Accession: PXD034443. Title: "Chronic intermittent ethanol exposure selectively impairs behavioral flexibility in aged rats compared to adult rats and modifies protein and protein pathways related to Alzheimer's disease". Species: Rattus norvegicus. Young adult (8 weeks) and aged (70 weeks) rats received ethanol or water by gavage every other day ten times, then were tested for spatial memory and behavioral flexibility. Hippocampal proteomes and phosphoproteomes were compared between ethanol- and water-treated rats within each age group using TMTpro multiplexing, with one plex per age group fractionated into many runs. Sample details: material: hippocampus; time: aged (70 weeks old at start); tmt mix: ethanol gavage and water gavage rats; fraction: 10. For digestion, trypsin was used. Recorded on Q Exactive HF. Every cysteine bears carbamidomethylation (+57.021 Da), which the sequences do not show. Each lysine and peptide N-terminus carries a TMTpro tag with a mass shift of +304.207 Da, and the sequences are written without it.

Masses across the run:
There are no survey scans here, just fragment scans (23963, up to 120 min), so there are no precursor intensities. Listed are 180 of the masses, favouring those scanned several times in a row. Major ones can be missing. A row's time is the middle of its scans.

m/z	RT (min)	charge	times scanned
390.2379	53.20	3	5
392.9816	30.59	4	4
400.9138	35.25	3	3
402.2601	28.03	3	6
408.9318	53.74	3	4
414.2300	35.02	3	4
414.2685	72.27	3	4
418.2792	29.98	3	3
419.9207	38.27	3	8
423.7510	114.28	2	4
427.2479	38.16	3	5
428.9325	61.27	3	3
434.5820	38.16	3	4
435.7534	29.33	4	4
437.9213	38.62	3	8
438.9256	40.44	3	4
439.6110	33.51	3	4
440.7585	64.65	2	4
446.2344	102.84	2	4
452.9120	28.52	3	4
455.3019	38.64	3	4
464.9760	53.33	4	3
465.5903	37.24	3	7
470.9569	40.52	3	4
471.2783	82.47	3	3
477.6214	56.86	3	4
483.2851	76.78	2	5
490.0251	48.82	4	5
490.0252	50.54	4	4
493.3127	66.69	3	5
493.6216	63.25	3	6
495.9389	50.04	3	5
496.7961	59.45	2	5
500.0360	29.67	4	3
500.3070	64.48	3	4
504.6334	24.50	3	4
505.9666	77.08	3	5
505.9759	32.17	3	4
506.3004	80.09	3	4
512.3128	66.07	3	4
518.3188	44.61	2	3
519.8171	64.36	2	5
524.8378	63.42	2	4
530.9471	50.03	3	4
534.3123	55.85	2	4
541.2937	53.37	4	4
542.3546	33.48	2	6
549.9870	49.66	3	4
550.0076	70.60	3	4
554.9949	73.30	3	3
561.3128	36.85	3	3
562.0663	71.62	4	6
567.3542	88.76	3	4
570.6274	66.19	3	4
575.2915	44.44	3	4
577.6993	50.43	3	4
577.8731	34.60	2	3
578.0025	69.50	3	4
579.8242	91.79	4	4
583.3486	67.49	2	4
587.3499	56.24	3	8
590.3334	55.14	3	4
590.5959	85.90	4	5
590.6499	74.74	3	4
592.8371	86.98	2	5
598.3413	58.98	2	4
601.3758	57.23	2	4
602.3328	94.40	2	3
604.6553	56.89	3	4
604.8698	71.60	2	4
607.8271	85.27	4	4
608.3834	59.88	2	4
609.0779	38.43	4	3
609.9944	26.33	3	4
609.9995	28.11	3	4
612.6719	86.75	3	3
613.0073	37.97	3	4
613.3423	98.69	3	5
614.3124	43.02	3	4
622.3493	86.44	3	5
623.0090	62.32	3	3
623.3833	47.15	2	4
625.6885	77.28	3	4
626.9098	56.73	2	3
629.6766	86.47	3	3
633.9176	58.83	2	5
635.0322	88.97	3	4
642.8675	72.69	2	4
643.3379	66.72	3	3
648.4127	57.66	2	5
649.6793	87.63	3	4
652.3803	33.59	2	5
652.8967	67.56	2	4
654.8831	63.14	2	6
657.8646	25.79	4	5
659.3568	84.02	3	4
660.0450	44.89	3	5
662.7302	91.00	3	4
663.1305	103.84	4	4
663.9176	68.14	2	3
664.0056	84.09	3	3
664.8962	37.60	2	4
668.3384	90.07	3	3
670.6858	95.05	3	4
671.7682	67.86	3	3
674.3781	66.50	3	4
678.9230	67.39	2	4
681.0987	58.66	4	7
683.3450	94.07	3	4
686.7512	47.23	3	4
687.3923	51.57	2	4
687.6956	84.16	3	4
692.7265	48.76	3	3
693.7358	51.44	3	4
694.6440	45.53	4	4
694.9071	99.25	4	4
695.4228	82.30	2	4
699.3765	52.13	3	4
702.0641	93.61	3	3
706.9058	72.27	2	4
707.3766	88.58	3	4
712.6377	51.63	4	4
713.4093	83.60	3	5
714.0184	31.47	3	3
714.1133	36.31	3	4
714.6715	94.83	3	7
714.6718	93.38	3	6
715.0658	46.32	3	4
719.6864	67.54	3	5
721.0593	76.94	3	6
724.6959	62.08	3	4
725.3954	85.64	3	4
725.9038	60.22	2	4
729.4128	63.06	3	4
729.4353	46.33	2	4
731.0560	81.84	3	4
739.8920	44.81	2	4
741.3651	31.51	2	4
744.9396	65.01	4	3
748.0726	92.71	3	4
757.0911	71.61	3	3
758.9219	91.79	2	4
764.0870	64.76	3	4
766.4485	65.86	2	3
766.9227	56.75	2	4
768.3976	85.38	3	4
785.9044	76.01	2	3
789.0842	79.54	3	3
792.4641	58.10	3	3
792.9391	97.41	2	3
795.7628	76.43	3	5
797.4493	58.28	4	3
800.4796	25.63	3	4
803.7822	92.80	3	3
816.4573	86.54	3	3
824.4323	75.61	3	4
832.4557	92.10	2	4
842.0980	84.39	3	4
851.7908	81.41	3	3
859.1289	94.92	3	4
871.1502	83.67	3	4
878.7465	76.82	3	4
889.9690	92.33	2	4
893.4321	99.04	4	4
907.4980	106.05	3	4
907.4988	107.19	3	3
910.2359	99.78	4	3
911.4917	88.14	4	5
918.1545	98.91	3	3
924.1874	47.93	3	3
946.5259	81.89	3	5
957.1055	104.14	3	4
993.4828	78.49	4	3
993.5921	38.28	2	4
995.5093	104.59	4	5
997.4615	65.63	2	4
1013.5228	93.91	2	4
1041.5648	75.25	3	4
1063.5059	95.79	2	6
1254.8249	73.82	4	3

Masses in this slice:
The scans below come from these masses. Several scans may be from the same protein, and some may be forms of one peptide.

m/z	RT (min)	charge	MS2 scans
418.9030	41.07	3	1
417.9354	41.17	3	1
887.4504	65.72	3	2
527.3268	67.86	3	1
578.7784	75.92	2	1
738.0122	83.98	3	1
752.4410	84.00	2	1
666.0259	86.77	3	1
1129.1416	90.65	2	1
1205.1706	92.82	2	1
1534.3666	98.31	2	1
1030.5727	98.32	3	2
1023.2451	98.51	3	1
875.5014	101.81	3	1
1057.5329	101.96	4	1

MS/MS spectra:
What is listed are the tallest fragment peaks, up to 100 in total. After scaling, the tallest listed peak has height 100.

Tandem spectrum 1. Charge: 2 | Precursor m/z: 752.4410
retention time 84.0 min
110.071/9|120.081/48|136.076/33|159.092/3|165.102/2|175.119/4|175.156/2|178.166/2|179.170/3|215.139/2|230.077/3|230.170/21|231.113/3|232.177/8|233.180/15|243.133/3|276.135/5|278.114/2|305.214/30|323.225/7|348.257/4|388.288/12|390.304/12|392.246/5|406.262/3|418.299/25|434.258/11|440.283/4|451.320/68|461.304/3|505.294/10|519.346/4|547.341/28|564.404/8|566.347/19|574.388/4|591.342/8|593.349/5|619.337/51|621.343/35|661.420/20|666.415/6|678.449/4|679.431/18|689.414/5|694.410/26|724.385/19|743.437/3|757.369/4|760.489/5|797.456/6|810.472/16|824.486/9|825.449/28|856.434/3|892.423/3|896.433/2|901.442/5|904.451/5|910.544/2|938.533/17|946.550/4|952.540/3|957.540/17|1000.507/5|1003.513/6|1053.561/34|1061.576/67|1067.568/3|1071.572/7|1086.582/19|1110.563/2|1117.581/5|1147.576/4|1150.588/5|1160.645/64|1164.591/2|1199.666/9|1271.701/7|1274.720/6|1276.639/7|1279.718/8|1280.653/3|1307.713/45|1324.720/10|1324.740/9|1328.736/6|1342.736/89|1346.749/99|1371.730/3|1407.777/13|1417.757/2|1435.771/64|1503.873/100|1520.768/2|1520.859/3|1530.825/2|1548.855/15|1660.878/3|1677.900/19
Assignment: LEFMLDK 99%
Protein: PDZ domain-containing protein 8 (Pdzd8, D3ZXY2)
Fragment matches: 120.081 imm F; 305.214 tag ion; 390.304 a(1); 418.299 b(1); 451.320 y(1); 519.346 a(2); 547.341 b(2); 566.347 y(2); 661.420 y(3)-18; 666.415 a(3); 679.431 y(3); 694.410 b(3); 743.437 p-18^2; 797.456 a(4); 810.472 y(4); 825.449 b(4); 910.544 a(5); 938.533 b(5); 957.540 y(5); 1053.561 b(6); 1086.582 y(6); 1503.873 p

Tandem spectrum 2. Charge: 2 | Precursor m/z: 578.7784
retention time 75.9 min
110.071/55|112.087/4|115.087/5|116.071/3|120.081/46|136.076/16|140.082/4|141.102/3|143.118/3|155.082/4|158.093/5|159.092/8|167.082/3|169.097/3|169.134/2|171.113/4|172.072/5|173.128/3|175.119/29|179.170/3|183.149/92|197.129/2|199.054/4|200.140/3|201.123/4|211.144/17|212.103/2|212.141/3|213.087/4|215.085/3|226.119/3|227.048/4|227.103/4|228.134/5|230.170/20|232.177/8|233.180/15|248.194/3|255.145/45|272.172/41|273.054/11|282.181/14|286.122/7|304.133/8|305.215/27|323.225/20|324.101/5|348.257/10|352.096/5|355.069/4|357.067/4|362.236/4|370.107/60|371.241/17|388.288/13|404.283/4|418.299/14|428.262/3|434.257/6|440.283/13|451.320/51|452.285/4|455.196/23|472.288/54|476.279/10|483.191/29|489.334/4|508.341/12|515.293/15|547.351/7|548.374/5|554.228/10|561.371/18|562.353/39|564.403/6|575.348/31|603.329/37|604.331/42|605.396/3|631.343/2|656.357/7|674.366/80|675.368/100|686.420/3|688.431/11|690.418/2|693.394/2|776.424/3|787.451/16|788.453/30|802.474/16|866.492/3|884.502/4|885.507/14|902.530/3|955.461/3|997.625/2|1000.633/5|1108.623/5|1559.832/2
Assignment: not identified

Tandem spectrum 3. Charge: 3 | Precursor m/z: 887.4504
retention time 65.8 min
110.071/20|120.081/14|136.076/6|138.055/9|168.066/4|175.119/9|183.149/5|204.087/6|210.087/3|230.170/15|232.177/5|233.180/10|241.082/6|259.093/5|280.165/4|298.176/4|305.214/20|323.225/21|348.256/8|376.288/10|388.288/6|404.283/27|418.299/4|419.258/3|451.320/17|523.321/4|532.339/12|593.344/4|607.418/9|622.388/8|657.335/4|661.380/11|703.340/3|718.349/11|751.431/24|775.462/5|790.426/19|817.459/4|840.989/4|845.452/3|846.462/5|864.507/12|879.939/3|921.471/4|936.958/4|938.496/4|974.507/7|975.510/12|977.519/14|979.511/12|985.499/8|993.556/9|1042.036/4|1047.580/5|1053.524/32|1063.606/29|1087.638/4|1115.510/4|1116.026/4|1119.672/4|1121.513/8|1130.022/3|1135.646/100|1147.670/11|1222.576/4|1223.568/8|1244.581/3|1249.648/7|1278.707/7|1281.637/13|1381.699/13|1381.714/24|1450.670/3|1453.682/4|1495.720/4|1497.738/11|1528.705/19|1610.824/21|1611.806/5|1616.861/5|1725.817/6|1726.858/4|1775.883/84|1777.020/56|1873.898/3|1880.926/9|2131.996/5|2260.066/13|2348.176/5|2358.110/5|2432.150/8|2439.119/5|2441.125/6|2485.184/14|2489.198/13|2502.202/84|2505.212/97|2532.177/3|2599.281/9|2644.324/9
Assignment: unidentified

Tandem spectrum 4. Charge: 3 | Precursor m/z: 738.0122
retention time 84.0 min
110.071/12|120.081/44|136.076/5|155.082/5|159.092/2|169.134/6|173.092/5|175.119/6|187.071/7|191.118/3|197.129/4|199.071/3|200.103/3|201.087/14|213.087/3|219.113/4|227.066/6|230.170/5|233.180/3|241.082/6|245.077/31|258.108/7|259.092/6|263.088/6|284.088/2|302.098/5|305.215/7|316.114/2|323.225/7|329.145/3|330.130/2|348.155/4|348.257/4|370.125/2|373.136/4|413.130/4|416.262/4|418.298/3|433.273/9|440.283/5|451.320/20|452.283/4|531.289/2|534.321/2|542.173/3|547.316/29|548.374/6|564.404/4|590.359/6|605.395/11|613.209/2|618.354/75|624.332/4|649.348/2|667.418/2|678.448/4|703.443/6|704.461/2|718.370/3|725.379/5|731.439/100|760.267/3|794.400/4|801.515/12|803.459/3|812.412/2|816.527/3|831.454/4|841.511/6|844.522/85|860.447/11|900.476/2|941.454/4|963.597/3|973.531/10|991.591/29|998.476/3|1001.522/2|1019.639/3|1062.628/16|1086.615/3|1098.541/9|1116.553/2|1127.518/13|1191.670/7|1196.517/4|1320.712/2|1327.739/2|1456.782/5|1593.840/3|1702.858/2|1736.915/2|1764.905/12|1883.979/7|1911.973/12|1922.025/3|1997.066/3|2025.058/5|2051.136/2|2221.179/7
Assignment: QNALLFAEEEDGEAGAED 99%
Protein: Neurosecretory protein VGF (Vgf, P20156)
Fragment matches: 120.081 imm F; 173.092 internal-AE-28; 187.071 internal-GE; 191.118 internal-FA-28; 200.103 internal-AGA; 201.087 internal-AE; 219.113 internal-FA; 241.082 internal-EE-18; 245.077 y(2)-18; 258.108 internal-GEA; 259.092 internal-EE; 263.088 y(2); 284.088 internal-EDG-18; 302.098 internal-EDG; 305.215 tag ion; 316.114 y(3)-18; 329.145 internal-EAGA; 330.130 internal-AEE; 348.155 internal-FAE; 373.136 y(4)-18; 433.273 b(1); 547.316 b(2); 590.359 a(3); 618.354 b(3); 703.443 a(4); 731.439 b(4); 816.527 a(5); 844.522 b(5); 963.597 a(6); 991.591 b(6); 1062.628 b(7); 1191.670 b(8); 1320.712 b(9)

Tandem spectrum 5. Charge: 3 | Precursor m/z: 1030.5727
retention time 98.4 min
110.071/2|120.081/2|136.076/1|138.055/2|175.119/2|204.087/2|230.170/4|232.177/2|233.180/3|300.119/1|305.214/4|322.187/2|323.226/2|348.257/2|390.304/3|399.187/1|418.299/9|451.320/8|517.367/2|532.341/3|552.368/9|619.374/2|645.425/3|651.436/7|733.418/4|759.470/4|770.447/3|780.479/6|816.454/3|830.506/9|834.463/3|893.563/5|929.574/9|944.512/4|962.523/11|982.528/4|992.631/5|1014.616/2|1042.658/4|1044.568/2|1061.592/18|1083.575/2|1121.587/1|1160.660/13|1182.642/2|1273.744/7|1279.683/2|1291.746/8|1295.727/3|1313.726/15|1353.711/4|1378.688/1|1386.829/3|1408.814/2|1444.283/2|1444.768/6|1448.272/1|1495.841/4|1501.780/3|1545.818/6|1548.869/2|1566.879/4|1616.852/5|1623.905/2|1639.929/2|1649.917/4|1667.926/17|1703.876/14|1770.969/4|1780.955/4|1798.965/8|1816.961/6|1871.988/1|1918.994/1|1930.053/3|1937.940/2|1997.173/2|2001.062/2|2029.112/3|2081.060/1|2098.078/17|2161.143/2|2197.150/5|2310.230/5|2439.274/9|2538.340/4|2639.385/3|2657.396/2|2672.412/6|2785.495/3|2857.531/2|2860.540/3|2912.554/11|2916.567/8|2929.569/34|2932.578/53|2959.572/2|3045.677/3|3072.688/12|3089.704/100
Assignment: LNSNTQVVLLSATMPSDVLEVTK with a sodium ion in place of a proton (+21.982 Da) (unlocalised) 90%
Protein: RNA helicase (Eif4a1, F7F7A6)
Fragment matches: 305.214 tag ion; 390.304 a(1); 418.299 b(1); 451.320 y(1); 532.341 b(2); 552.368 y(2); 619.374 b(3); 651.436 y(3); 733.418 b(4); 780.479 y(4); 816.454 b(5)-18; 834.463 b(5); 893.563 y(5); 944.512 b(6)-18; 962.523 b(6); 992.631 y(6); 1044.568 b(7)-17; 1061.592 b(7); 1160.660 b(8); 1273.744 b(9); 1279.683 y(21)^2; 1313.726 y(9); 1386.829 b(10); 1444.768 y(10); 1545.818 y(11); 1616.852 y(12); 1703.876 y(13); 1798.965 y(14)-18; 1816.961 y(14); 1930.053 y(15); 2029.112 y(16); 2081.060 b(17)-17; 2098.078 b(17); 2197.150 b(18); 2310.230 b(19); 2439.274 b(20); 2538.340 b(21); 2639.385 b(22); 2672.412 y(22); 3089.704 p

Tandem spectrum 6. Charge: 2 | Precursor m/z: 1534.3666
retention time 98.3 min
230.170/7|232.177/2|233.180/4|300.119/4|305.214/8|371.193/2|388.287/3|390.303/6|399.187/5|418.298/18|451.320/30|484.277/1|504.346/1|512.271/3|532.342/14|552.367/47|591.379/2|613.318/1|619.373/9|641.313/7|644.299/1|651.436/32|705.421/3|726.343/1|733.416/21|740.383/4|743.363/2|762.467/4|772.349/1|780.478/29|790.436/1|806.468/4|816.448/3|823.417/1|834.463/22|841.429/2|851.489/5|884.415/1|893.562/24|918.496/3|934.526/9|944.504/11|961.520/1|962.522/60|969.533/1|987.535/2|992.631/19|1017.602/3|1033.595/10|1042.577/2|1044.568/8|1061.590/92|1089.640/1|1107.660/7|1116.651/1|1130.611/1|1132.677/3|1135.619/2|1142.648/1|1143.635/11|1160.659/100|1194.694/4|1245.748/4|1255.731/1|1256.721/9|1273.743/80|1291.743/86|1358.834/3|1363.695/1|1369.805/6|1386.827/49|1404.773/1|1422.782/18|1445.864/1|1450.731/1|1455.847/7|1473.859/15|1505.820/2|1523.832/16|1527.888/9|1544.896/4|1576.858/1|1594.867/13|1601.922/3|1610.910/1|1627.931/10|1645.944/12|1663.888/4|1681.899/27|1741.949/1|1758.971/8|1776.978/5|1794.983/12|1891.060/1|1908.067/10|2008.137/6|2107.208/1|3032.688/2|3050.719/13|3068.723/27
Against scan 5, this peptide measures about 21.98 Da lighter. The peaks in common include scan 5's b(9), b(10), y(1), y(2), y(3), y(4), y(5) and y(6). Moved by the same mass: scan 5's y(9) to 1291.743, y(10) to 1422.782, y(11) to 1523.832, y(12) to 1594.867, y(13) to 1681.899.
Assignment: LNSNTQVVLLSATMPSDVLEVTK 99%
Protein: RNA helicase (Eif4a1, F7F7A6)
Fragment matches: 300.119 internal-PSD; 305.214 tag ion; 390.303 a(1); 399.187 internal-PSDV; 418.298 b(1); 451.320 y(1); 504.346 a(2); 512.271 internal-PSDVL; 532.342 b(2); 552.367 y(2); 591.379 a(3); 619.373 b(3); 641.313 internal-PSDVLE; 651.436 y(3); 705.421 a(4); 733.416 b(4); 762.467 y(4)-18; 780.478 y(4); 806.468 a(5); 816.448 b(5)-18; 834.463 b(5); 893.562 y(5); 934.526 a(6); 944.504 b(6)-18; 962.522 b(6); 992.631 y(6); 1033.595 a(7); 1044.568 b(7)-17; 1061.590 b(7); 1089.640 y(7)-18; 1107.660 y(7); 1142.648 b(8)-18; 1143.635 b(8)-17; 1160.659 b(8); 1194.694 y(8); 1245.748 a(9); 1255.731 b(9)-18; 1256.721 b(9)-17; 1273.743 b(9); 1291.743 y(9); 1358.834 a(10); 1369.805 b(10)-17; 1386.827 b(10); 1404.773 y(10)-18; 1422.782 y(10); 1445.864 a(11); 1455.847 b(11)-18; 1473.859 b(11); 1505.820 y(11)-18; 1523.832 y(11); 1544.896 b(12); 1576.858 y(12)-18; 1594.867 y(12); 1627.931 b(13)-18; 1645.944 b(13); 1663.888 y(13)-18; 1681.899 y(13); 1758.971 b(14)-18; 1776.978 b(14); 1794.983 y(14); 1908.067 y(15)

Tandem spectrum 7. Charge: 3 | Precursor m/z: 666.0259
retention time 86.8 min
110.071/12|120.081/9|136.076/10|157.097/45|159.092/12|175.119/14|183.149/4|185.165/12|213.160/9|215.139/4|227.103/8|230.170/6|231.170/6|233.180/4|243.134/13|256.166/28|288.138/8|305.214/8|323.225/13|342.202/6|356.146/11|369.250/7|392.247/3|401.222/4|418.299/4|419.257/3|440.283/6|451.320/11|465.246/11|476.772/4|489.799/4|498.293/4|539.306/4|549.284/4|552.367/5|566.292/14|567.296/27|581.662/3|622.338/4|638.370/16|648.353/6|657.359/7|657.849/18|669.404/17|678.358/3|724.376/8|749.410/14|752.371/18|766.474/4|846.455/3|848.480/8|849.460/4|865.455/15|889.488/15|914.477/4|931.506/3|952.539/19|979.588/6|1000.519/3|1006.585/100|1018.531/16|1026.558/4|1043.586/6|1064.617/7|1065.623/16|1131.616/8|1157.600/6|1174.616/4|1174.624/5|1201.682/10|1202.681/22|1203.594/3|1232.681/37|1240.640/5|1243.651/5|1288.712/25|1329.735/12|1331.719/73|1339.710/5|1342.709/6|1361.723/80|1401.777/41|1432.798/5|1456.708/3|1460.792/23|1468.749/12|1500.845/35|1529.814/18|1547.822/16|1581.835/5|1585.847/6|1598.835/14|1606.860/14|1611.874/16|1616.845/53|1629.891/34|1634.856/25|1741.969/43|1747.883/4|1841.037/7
Assignment: CTWLIEGYPNAVLR 90%
Protein: Attractin-like protein 1 (Atrnl1, A0A8I5Y1Z3)
Fragment matches: 136.076 imm Y; 159.092 imm W; 175.119 y(1); 305.214 tag ion; 465.246 b(1); 566.292 b(2); 669.404 y(6); 724.376 a(3); 752.371 b(3); 865.455 b(4); 889.488 y(8); 1000.519 y(9)-18; 1018.531 y(9); 1131.616 y(10)

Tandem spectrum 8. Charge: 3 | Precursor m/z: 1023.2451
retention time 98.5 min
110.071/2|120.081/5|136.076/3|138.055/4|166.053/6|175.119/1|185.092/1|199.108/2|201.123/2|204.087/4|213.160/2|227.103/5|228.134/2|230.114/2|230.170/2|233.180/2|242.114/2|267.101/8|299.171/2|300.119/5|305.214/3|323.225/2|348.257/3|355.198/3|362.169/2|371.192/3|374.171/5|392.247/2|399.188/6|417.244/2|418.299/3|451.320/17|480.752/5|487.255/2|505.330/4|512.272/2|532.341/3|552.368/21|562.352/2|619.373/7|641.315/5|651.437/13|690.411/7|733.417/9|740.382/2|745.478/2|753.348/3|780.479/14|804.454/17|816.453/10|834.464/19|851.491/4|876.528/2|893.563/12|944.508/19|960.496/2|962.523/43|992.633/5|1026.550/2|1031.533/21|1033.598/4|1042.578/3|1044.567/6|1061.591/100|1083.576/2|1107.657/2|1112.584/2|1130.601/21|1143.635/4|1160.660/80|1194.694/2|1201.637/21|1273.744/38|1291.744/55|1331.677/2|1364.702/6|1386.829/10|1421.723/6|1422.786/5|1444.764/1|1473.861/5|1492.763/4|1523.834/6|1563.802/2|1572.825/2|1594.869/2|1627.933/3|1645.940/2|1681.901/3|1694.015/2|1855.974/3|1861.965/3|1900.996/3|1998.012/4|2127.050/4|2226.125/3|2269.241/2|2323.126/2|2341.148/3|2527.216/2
The same neutral mass as scan 6, at another charge and at about the same time. Recurring here: that scan's y(6), y(7), y(8), y(9), y(10), y(11), y(12) and y(13).
Assignment: LNSNTQVVLLSATMPSDVLEVTK 99%
Protein: RNA helicase (Eif4a1, F7F7A6)
Fragment matches: 185.092 internal-PS; 201.123 internal-LS; 213.160 internal-VL; 228.134 internal-QV; 230.114 internal-TQ; 300.119 internal-PSD; 305.214 tag ion; 399.188 internal-PSDV; 418.299 b(1); 451.320 y(1); 512.272 internal-PSDVL; 532.341 b(2); 552.368 y(2); 619.373 b(3); 641.315 internal-PSDVLE; 651.437 y(3); 733.417 b(4); 780.479 y(4); 816.453 b(5)-18; 834.464 b(5); 893.563 y(5); 944.508 b(6)-18; 962.523 b(6); 992.633 y(6); 1033.598 a(7); 1044.567 b(7)-17; 1061.591 b(7); 1107.657 y(7); 1143.635 b(8)-17; 1160.660 b(8); 1194.694 y(8); 1273.744 b(9); 1291.744 y(9); 1386.829 b(10); 1422.786 y(10); 1473.861 b(11); 1523.834 y(11); 1594.869 y(12); 1627.933 b(13)-18; 1645.940 b(13); 1681.901 y(13)

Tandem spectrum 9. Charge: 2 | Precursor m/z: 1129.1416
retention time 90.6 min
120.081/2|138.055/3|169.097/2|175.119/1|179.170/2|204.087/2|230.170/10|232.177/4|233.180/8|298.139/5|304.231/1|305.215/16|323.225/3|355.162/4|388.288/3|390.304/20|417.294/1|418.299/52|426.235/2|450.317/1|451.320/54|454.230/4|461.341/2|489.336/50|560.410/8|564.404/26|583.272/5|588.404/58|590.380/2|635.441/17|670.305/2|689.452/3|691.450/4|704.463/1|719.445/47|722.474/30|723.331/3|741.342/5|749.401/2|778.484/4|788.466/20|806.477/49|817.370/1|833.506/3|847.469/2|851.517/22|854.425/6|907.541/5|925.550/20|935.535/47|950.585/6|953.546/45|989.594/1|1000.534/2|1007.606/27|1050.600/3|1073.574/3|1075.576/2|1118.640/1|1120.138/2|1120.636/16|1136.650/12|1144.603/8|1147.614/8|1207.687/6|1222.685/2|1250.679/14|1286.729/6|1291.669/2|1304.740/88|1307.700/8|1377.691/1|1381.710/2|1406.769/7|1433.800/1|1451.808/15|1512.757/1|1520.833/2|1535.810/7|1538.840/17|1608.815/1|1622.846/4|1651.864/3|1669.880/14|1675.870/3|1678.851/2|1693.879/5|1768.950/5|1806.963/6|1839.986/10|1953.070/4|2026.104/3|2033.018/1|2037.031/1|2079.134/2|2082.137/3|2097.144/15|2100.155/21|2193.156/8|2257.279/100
Assignment: IAVMSFPAEGVESAIK 99%
Protein: Cyclin-G-associated kinase (Gak, P97874)
Fragment matches: 120.081 imm F; 169.097 internal-PA; 298.139 internal-PAE; 305.215 tag ion; 355.162 internal-PAEG; 390.304 a(1); 418.299 b(1); 451.320 y(1); 454.230 internal-PAEGV; 461.341 a(2); 489.336 b(2); 560.410 a(3); 564.404 y(2); 583.272 internal-PAEGVE; 588.404 b(3); 635.441 y(3); 691.450 a(4); 704.463 y(4)-18; 719.445 b(4); 722.474 y(4); 778.484 a(5); 788.466 b(5)-18; 806.477 b(5); 833.506 y(5)-18; 851.517 y(5); 925.550 a(6); 935.535 b(6)-18; 950.585 y(6); 953.546 b(6); 989.594 y(7)-18; 1007.606 y(7); 1050.600 b(7); 1118.640 y(8)-18; 1120.138 p-18^2; 1120.636 p-17^2; 1136.650 y(8); 1207.687 y(9); 1222.685 a(9); 1250.679 b(9); 1286.729 y(10)-18; 1304.740 y(10); 1307.700 b(10); 1406.769 b(11); 1433.800 y(11)-18; 1451.808 y(11); 1520.833 y(12)-18; 1535.810 b(12); 1538.840 y(12); 1622.846 b(13); 1651.864 y(13)-18; 1669.880 y(13); 1675.870 b(14)-18; 1693.879 b(14); 1768.950 y(14); 1806.963 b(15); 1839.986 y(15); 2257.279 p

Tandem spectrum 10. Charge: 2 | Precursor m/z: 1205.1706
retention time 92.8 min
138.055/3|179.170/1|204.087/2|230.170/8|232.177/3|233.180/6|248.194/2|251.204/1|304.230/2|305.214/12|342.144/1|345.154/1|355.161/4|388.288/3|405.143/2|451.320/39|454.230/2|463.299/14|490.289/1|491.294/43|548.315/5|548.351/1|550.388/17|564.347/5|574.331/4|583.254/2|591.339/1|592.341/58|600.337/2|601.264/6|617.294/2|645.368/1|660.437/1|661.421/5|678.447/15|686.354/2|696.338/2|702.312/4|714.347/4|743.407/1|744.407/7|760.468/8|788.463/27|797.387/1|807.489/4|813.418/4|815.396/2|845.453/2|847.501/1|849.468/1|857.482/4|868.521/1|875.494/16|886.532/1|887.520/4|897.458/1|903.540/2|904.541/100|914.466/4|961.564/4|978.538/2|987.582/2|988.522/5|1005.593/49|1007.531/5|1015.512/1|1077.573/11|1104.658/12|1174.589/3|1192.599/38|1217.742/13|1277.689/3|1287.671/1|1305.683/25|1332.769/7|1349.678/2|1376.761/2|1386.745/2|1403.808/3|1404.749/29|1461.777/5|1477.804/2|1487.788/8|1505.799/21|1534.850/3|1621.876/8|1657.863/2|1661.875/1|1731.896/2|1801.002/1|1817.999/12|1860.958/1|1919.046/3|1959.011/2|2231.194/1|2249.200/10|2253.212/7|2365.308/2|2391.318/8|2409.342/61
Assignment: WTPVSMADLVTPEQVK 99%
Protein: Cyclin-G-associated kinase (Gak, P97874)
Fragment matches: 305.214 tag ion; 355.161 internal-PEQ; 405.143 internal-SMAD; 451.320 y(1); 454.230 internal-PEQV; 463.299 a(1); 491.294 b(1); 550.388 y(2); 564.347 a(2); 574.331 b(2)-18; 592.341 b(2); 601.264 internal-PVSMAD; 660.437 y(3)-18; 661.421 y(3)-17; 678.447 y(3); 760.468 a(4); 788.463 b(4); 807.489 y(4); 847.501 a(5); 857.482 b(5)-18; 875.494 b(5); 886.532 y(5)-18; 887.520 y(5)-17; 904.541 y(5); 987.582 y(6)-18; 988.522 b(6)-18; 1005.593 y(6); 1077.573 b(7); 1104.658 y(7); 1174.589 b(8)-18; 1192.599 b(8); 1217.742 y(8); 1277.689 a(9); 1287.671 b(9)-18; 1305.683 b(9); 1332.769 y(9); 1376.761 a(10); 1386.745 b(10)-18; 1403.808 y(10); 1404.749 b(10); 1477.804 a(11); 1487.788 b(11)-18; 1505.799 b(11); 1534.850 y(11); 1621.876 y(12); 1731.896 b(13); 1817.999 y(14); 1919.046 y(15); 1959.011 b(15); 2409.342 p

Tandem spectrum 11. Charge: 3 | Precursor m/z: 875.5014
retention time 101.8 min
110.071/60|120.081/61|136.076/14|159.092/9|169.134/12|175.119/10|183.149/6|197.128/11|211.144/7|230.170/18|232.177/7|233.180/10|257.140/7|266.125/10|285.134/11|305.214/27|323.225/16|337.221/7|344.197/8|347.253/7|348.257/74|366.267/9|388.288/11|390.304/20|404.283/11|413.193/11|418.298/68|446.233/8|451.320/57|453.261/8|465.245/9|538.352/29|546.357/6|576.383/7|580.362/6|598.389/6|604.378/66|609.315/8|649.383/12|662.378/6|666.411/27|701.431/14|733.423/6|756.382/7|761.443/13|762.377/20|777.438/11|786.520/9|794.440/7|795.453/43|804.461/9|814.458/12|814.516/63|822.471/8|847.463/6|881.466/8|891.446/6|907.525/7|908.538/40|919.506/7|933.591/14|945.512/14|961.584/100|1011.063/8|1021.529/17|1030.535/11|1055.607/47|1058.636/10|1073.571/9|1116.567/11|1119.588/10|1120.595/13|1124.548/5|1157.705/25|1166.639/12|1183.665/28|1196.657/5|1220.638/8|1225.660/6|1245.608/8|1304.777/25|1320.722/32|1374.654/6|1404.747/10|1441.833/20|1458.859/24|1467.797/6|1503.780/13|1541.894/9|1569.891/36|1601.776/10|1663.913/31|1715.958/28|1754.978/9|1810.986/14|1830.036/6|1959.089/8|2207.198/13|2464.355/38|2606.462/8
Assignment: IWPLFPVFHQFLEQSK 99%
Protein: DCN1-like protein (Dcun1d4, A0A8I6A381)
Fragment matches: 110.071 imm H; 120.081 imm F; 159.092 imm W; 169.134 internal-PV-28; 183.149 internal-PL-28; 197.128 internal-PV; 211.144 internal-PL; 257.140 internal-FH-28; 266.125 internal-HQ; 285.134 internal-FH; 305.214 tag ion; 344.197 internal-FPV; 390.304 a(1); 413.193 internal-FHQ; 418.298 b(1); 451.320 y(1); 538.352 y(2); 576.383 a(2); 604.378 b(2); 609.315 internal-PVFHQ; 649.383 y(3)-17; 666.411 y(3); 701.431 b(3); 756.382 internal-PVFHQF; 777.438 y(4)-18; 786.520 a(4); 795.453 y(4); 814.516 b(4); 908.538 y(5); 933.591 a(5); 961.584 b(5); 1011.063 y(14)^2; 1055.607 y(6); 1058.636 b(6); 1157.705 b(7); 1166.639 y(7)-17; 1183.665 y(7); 1304.777 b(8); 1320.722 y(8); 1441.833 b(9); 1467.797 y(9); 1541.894 a(10); 1569.891 b(10); 1663.913 y(11); 1810.986 y(12); 1830.036 b(12); 1959.089 b(13); 2207.198 y(15)

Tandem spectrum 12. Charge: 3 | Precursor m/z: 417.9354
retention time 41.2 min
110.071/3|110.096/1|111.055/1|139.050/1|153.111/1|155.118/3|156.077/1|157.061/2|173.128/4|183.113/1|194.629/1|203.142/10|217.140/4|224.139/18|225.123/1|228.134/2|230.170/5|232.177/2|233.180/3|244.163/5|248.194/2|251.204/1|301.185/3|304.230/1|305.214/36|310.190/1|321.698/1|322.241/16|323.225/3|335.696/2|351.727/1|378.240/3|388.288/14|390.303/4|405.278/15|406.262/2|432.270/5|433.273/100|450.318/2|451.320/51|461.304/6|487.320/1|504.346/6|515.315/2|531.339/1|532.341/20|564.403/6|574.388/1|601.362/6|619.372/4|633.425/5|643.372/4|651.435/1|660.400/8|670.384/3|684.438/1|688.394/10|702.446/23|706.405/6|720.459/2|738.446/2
Assignment: T(-18.01)VGGSLK 45%; TVGGS(-18.01)LK 30%
Too few site-determining ions to place the modification firmly.
Protein: LisH domain-containing protein ARMC9 (Armc9, A1A5P5), if the peptide is right
Fragment matches (first sequence): 305.214 tag ion; 451.320 y(1); 487.320 b(2); 564.403 y(2); 601.362 b(4); 633.425 y(3)-18; 651.435 y(3); 660.400 a(5); 670.384 b(5)-18; 688.394 b(5)

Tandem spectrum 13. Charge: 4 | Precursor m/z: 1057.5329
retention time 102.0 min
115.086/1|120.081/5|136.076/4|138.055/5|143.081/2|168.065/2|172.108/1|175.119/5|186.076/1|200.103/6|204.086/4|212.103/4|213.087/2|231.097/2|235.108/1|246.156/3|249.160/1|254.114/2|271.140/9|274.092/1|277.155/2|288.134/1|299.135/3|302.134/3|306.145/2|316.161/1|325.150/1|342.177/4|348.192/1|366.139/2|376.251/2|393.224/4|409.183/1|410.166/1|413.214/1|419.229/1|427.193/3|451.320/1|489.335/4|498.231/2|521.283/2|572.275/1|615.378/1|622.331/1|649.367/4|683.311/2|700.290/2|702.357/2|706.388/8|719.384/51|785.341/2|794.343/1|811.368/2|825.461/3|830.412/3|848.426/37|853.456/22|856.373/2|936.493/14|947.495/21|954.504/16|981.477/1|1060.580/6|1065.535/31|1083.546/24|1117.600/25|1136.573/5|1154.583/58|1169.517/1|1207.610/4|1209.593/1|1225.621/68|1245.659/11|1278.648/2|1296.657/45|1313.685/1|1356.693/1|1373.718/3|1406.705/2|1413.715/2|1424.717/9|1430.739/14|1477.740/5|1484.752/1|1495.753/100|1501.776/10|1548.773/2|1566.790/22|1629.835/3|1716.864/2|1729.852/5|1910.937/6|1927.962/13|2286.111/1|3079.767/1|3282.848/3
Assignment: ALCGFTEAAAQAAYLVGVSDPNSQAGQQGLVEPTQFAR 99%
Protein: Talin 1 (Tln1, G3V852)
Fragment matches: 115.086 internal-AA-28; 120.081 imm F; 136.076 imm Y; 143.081 internal-AA; 172.108 internal-AQ-28; 175.119 y(1); 200.103 internal-AQ; 212.103 internal-PN; 213.087 internal-DP; 231.097 internal-TE; 235.108 internal-AY; 246.156 y(2); 249.160 internal-YL-28; 271.140 internal-AAQ; 277.155 internal-YL; 288.134 internal-GFT-18; 299.135 internal-PNS; 302.134 internal-TEA; 306.145 internal-GFT; 342.177 internal-AAAQ; 348.192 internal-AYL; 376.251 b(1); 393.224 y(3); 419.229 internal-AAYL; 427.193 internal-PNSQ; 489.335 b(2); 498.231 internal-PNSQA; 521.283 y(4); 622.331 y(5); 649.367 b(3); 702.357 y(6)-17; 706.388 b(4); 719.384 y(6); 825.461 a(5); 830.412 y(7)-18; 848.426 y(7); 853.456 b(5); 936.493 b(6)-18; 947.495 y(8); 954.504 b(6); 1060.580 y(9); 1083.546 b(7); 1117.600 y(10); 1136.573 b(8)-18; 1154.583 b(8); 1207.610 b(9)-18; 1225.621 b(9); 1245.659 y(11); 1278.648 b(10)-18; 1296.657 b(10); 1356.693 y(12)-17; 1373.718 y(12); 1406.705 b(11)-18; 1413.715 y(13)-17; 1424.717 b(11); 1430.739 y(13); 1477.740 b(12)-18; 1484.752 y(14)-17; 1495.753 b(12); 1501.776 y(14); 1548.773 b(13)-18; 1566.790 b(13); 1629.835 y(15); 1716.864 y(16); 1729.852 b(14); 1910.937 y(18)-17; 1927.962 y(18); 2286.111 y(22)

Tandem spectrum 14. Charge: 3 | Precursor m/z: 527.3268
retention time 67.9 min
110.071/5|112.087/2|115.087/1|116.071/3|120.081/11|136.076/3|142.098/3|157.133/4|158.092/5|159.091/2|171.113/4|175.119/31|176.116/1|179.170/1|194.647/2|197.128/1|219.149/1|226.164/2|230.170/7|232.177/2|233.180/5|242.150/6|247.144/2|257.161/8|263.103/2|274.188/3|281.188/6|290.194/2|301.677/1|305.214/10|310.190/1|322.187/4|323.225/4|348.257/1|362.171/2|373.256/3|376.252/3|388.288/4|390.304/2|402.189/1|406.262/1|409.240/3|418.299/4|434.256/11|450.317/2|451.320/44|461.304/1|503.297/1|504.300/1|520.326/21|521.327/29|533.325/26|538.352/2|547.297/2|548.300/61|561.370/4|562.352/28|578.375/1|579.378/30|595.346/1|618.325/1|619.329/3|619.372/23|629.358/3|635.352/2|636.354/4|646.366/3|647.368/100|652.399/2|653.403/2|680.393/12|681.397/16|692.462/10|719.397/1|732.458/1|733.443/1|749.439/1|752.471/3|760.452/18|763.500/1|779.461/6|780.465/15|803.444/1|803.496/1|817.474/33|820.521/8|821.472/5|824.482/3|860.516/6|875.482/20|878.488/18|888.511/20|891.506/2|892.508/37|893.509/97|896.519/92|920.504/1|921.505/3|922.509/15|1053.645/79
Assignment: ENVLGALQK 99%
Protein: LisH domain-containing protein ARMC9 (Armc9, A1A5P5)
Fragment matches: 226.164 y(1)^2; 242.150 internal-LGA; 290.194 y(2)^2; 305.214 tag ion; 406.262 a(1); 434.256 b(1); 451.320 y(1); 521.327 p-18^3; 548.300 b(2); 561.370 y(2)-18; 562.352 y(2)-17; 579.378 y(2); 619.372 a(3); 629.358 b(3)-18; 647.368 b(3); 692.462 y(3); 732.458 a(4); 760.452 b(4); 763.500 y(4); 803.496 y(5)-17; 817.474 b(5); 820.521 y(5); 860.516 a(6); 888.511 b(6)

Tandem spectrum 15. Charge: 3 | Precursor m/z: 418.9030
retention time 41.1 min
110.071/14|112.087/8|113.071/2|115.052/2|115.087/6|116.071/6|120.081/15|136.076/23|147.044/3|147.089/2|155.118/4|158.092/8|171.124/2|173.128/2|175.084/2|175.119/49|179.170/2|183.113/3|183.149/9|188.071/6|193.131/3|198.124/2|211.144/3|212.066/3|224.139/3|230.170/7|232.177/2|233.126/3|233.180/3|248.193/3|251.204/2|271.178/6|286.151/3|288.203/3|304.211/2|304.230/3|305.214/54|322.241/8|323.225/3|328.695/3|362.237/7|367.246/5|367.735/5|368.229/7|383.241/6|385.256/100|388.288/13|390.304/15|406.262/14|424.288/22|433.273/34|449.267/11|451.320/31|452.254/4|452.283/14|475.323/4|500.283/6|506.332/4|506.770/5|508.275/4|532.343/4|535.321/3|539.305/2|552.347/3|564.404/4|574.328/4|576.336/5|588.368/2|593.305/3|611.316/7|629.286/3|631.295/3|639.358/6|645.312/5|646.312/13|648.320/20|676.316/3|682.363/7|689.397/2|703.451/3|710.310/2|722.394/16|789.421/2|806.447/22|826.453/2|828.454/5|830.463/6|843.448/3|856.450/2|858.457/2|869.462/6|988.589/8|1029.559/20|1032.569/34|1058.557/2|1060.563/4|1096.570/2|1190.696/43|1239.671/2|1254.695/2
Assignment: FM(+15.99)RDPIR 99%
Protein: RNA helicase (Eif4a1, F7F7A6)
Fragment matches: 112.087 imm R-17; 120.081 imm F; 158.092 y(1)-17; 175.119 y(1); 193.131 y(3)^2; 271.178 y(2)-17; 288.203 y(2); 305.214 tag ion; 328.695 y(5)^2; 367.246 y(3)-18; 368.229 y(3)-17; 385.256 y(3); 424.288 a(1); 452.283 b(1); 500.283 y(4); 535.321 b(2)-64; 639.358 y(5)-17; 806.447 b(4)-64; 1254.695 p

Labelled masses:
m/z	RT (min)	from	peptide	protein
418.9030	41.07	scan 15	FM(+15.99)RDPIR	Eif4a1
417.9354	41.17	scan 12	T(-18.01)VGGSLK (only a guess)	Armc9, if the peptide is right
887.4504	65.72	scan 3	not assigned	-
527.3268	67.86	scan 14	ENVLGALQK	Armc9
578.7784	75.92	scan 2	not assigned	-
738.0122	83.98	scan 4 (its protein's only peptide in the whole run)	QNALLFAEEEDGEAGAED	Vgf (rests on one peptide)
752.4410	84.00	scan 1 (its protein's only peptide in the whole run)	LEFMLDK	Pdzd8 (rests on one peptide)
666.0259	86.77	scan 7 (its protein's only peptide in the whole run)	CTWLIEGYPNAVLR	Atrnl1 (rests on one peptide)
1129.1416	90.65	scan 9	IAVMSFPAEGVESAIK	Gak
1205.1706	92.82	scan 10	WTPVSMADLVTPEQVK	Gak
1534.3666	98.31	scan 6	LNSNTQVVLLSATMPSDVLEVTK	Eif4a1
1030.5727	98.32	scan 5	LNSNTQVVLLSATMPSDVLEVTK + a sodium ion in place of a proton (+21.982 Da) (site open)	Eif4a1
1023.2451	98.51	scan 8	LNSNTQVVLLSATMPSDVLEVTK	Eif4a1
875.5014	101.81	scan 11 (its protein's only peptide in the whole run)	IWPLFPVFHQFLEQSK	Dcun1d4 (rests on one peptide)
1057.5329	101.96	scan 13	ALCGFTEAAAQAAYLVGVSDPNSQAGQQGLVEPTQFAR	Tln1

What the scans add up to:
- Scans 5, 6, 8 and 15: 2 peptides of RNA helicase (Eif4a1, F7F7A6). These scans cover residues 208-230 and 232-238 of its 411 residues.
- Scans 9 and 10: 2 peptides of Cyclin-G-associated kinase (Gak, P97874). These scans cover residues 415-430 and 1243-1258 of its 1305 residues.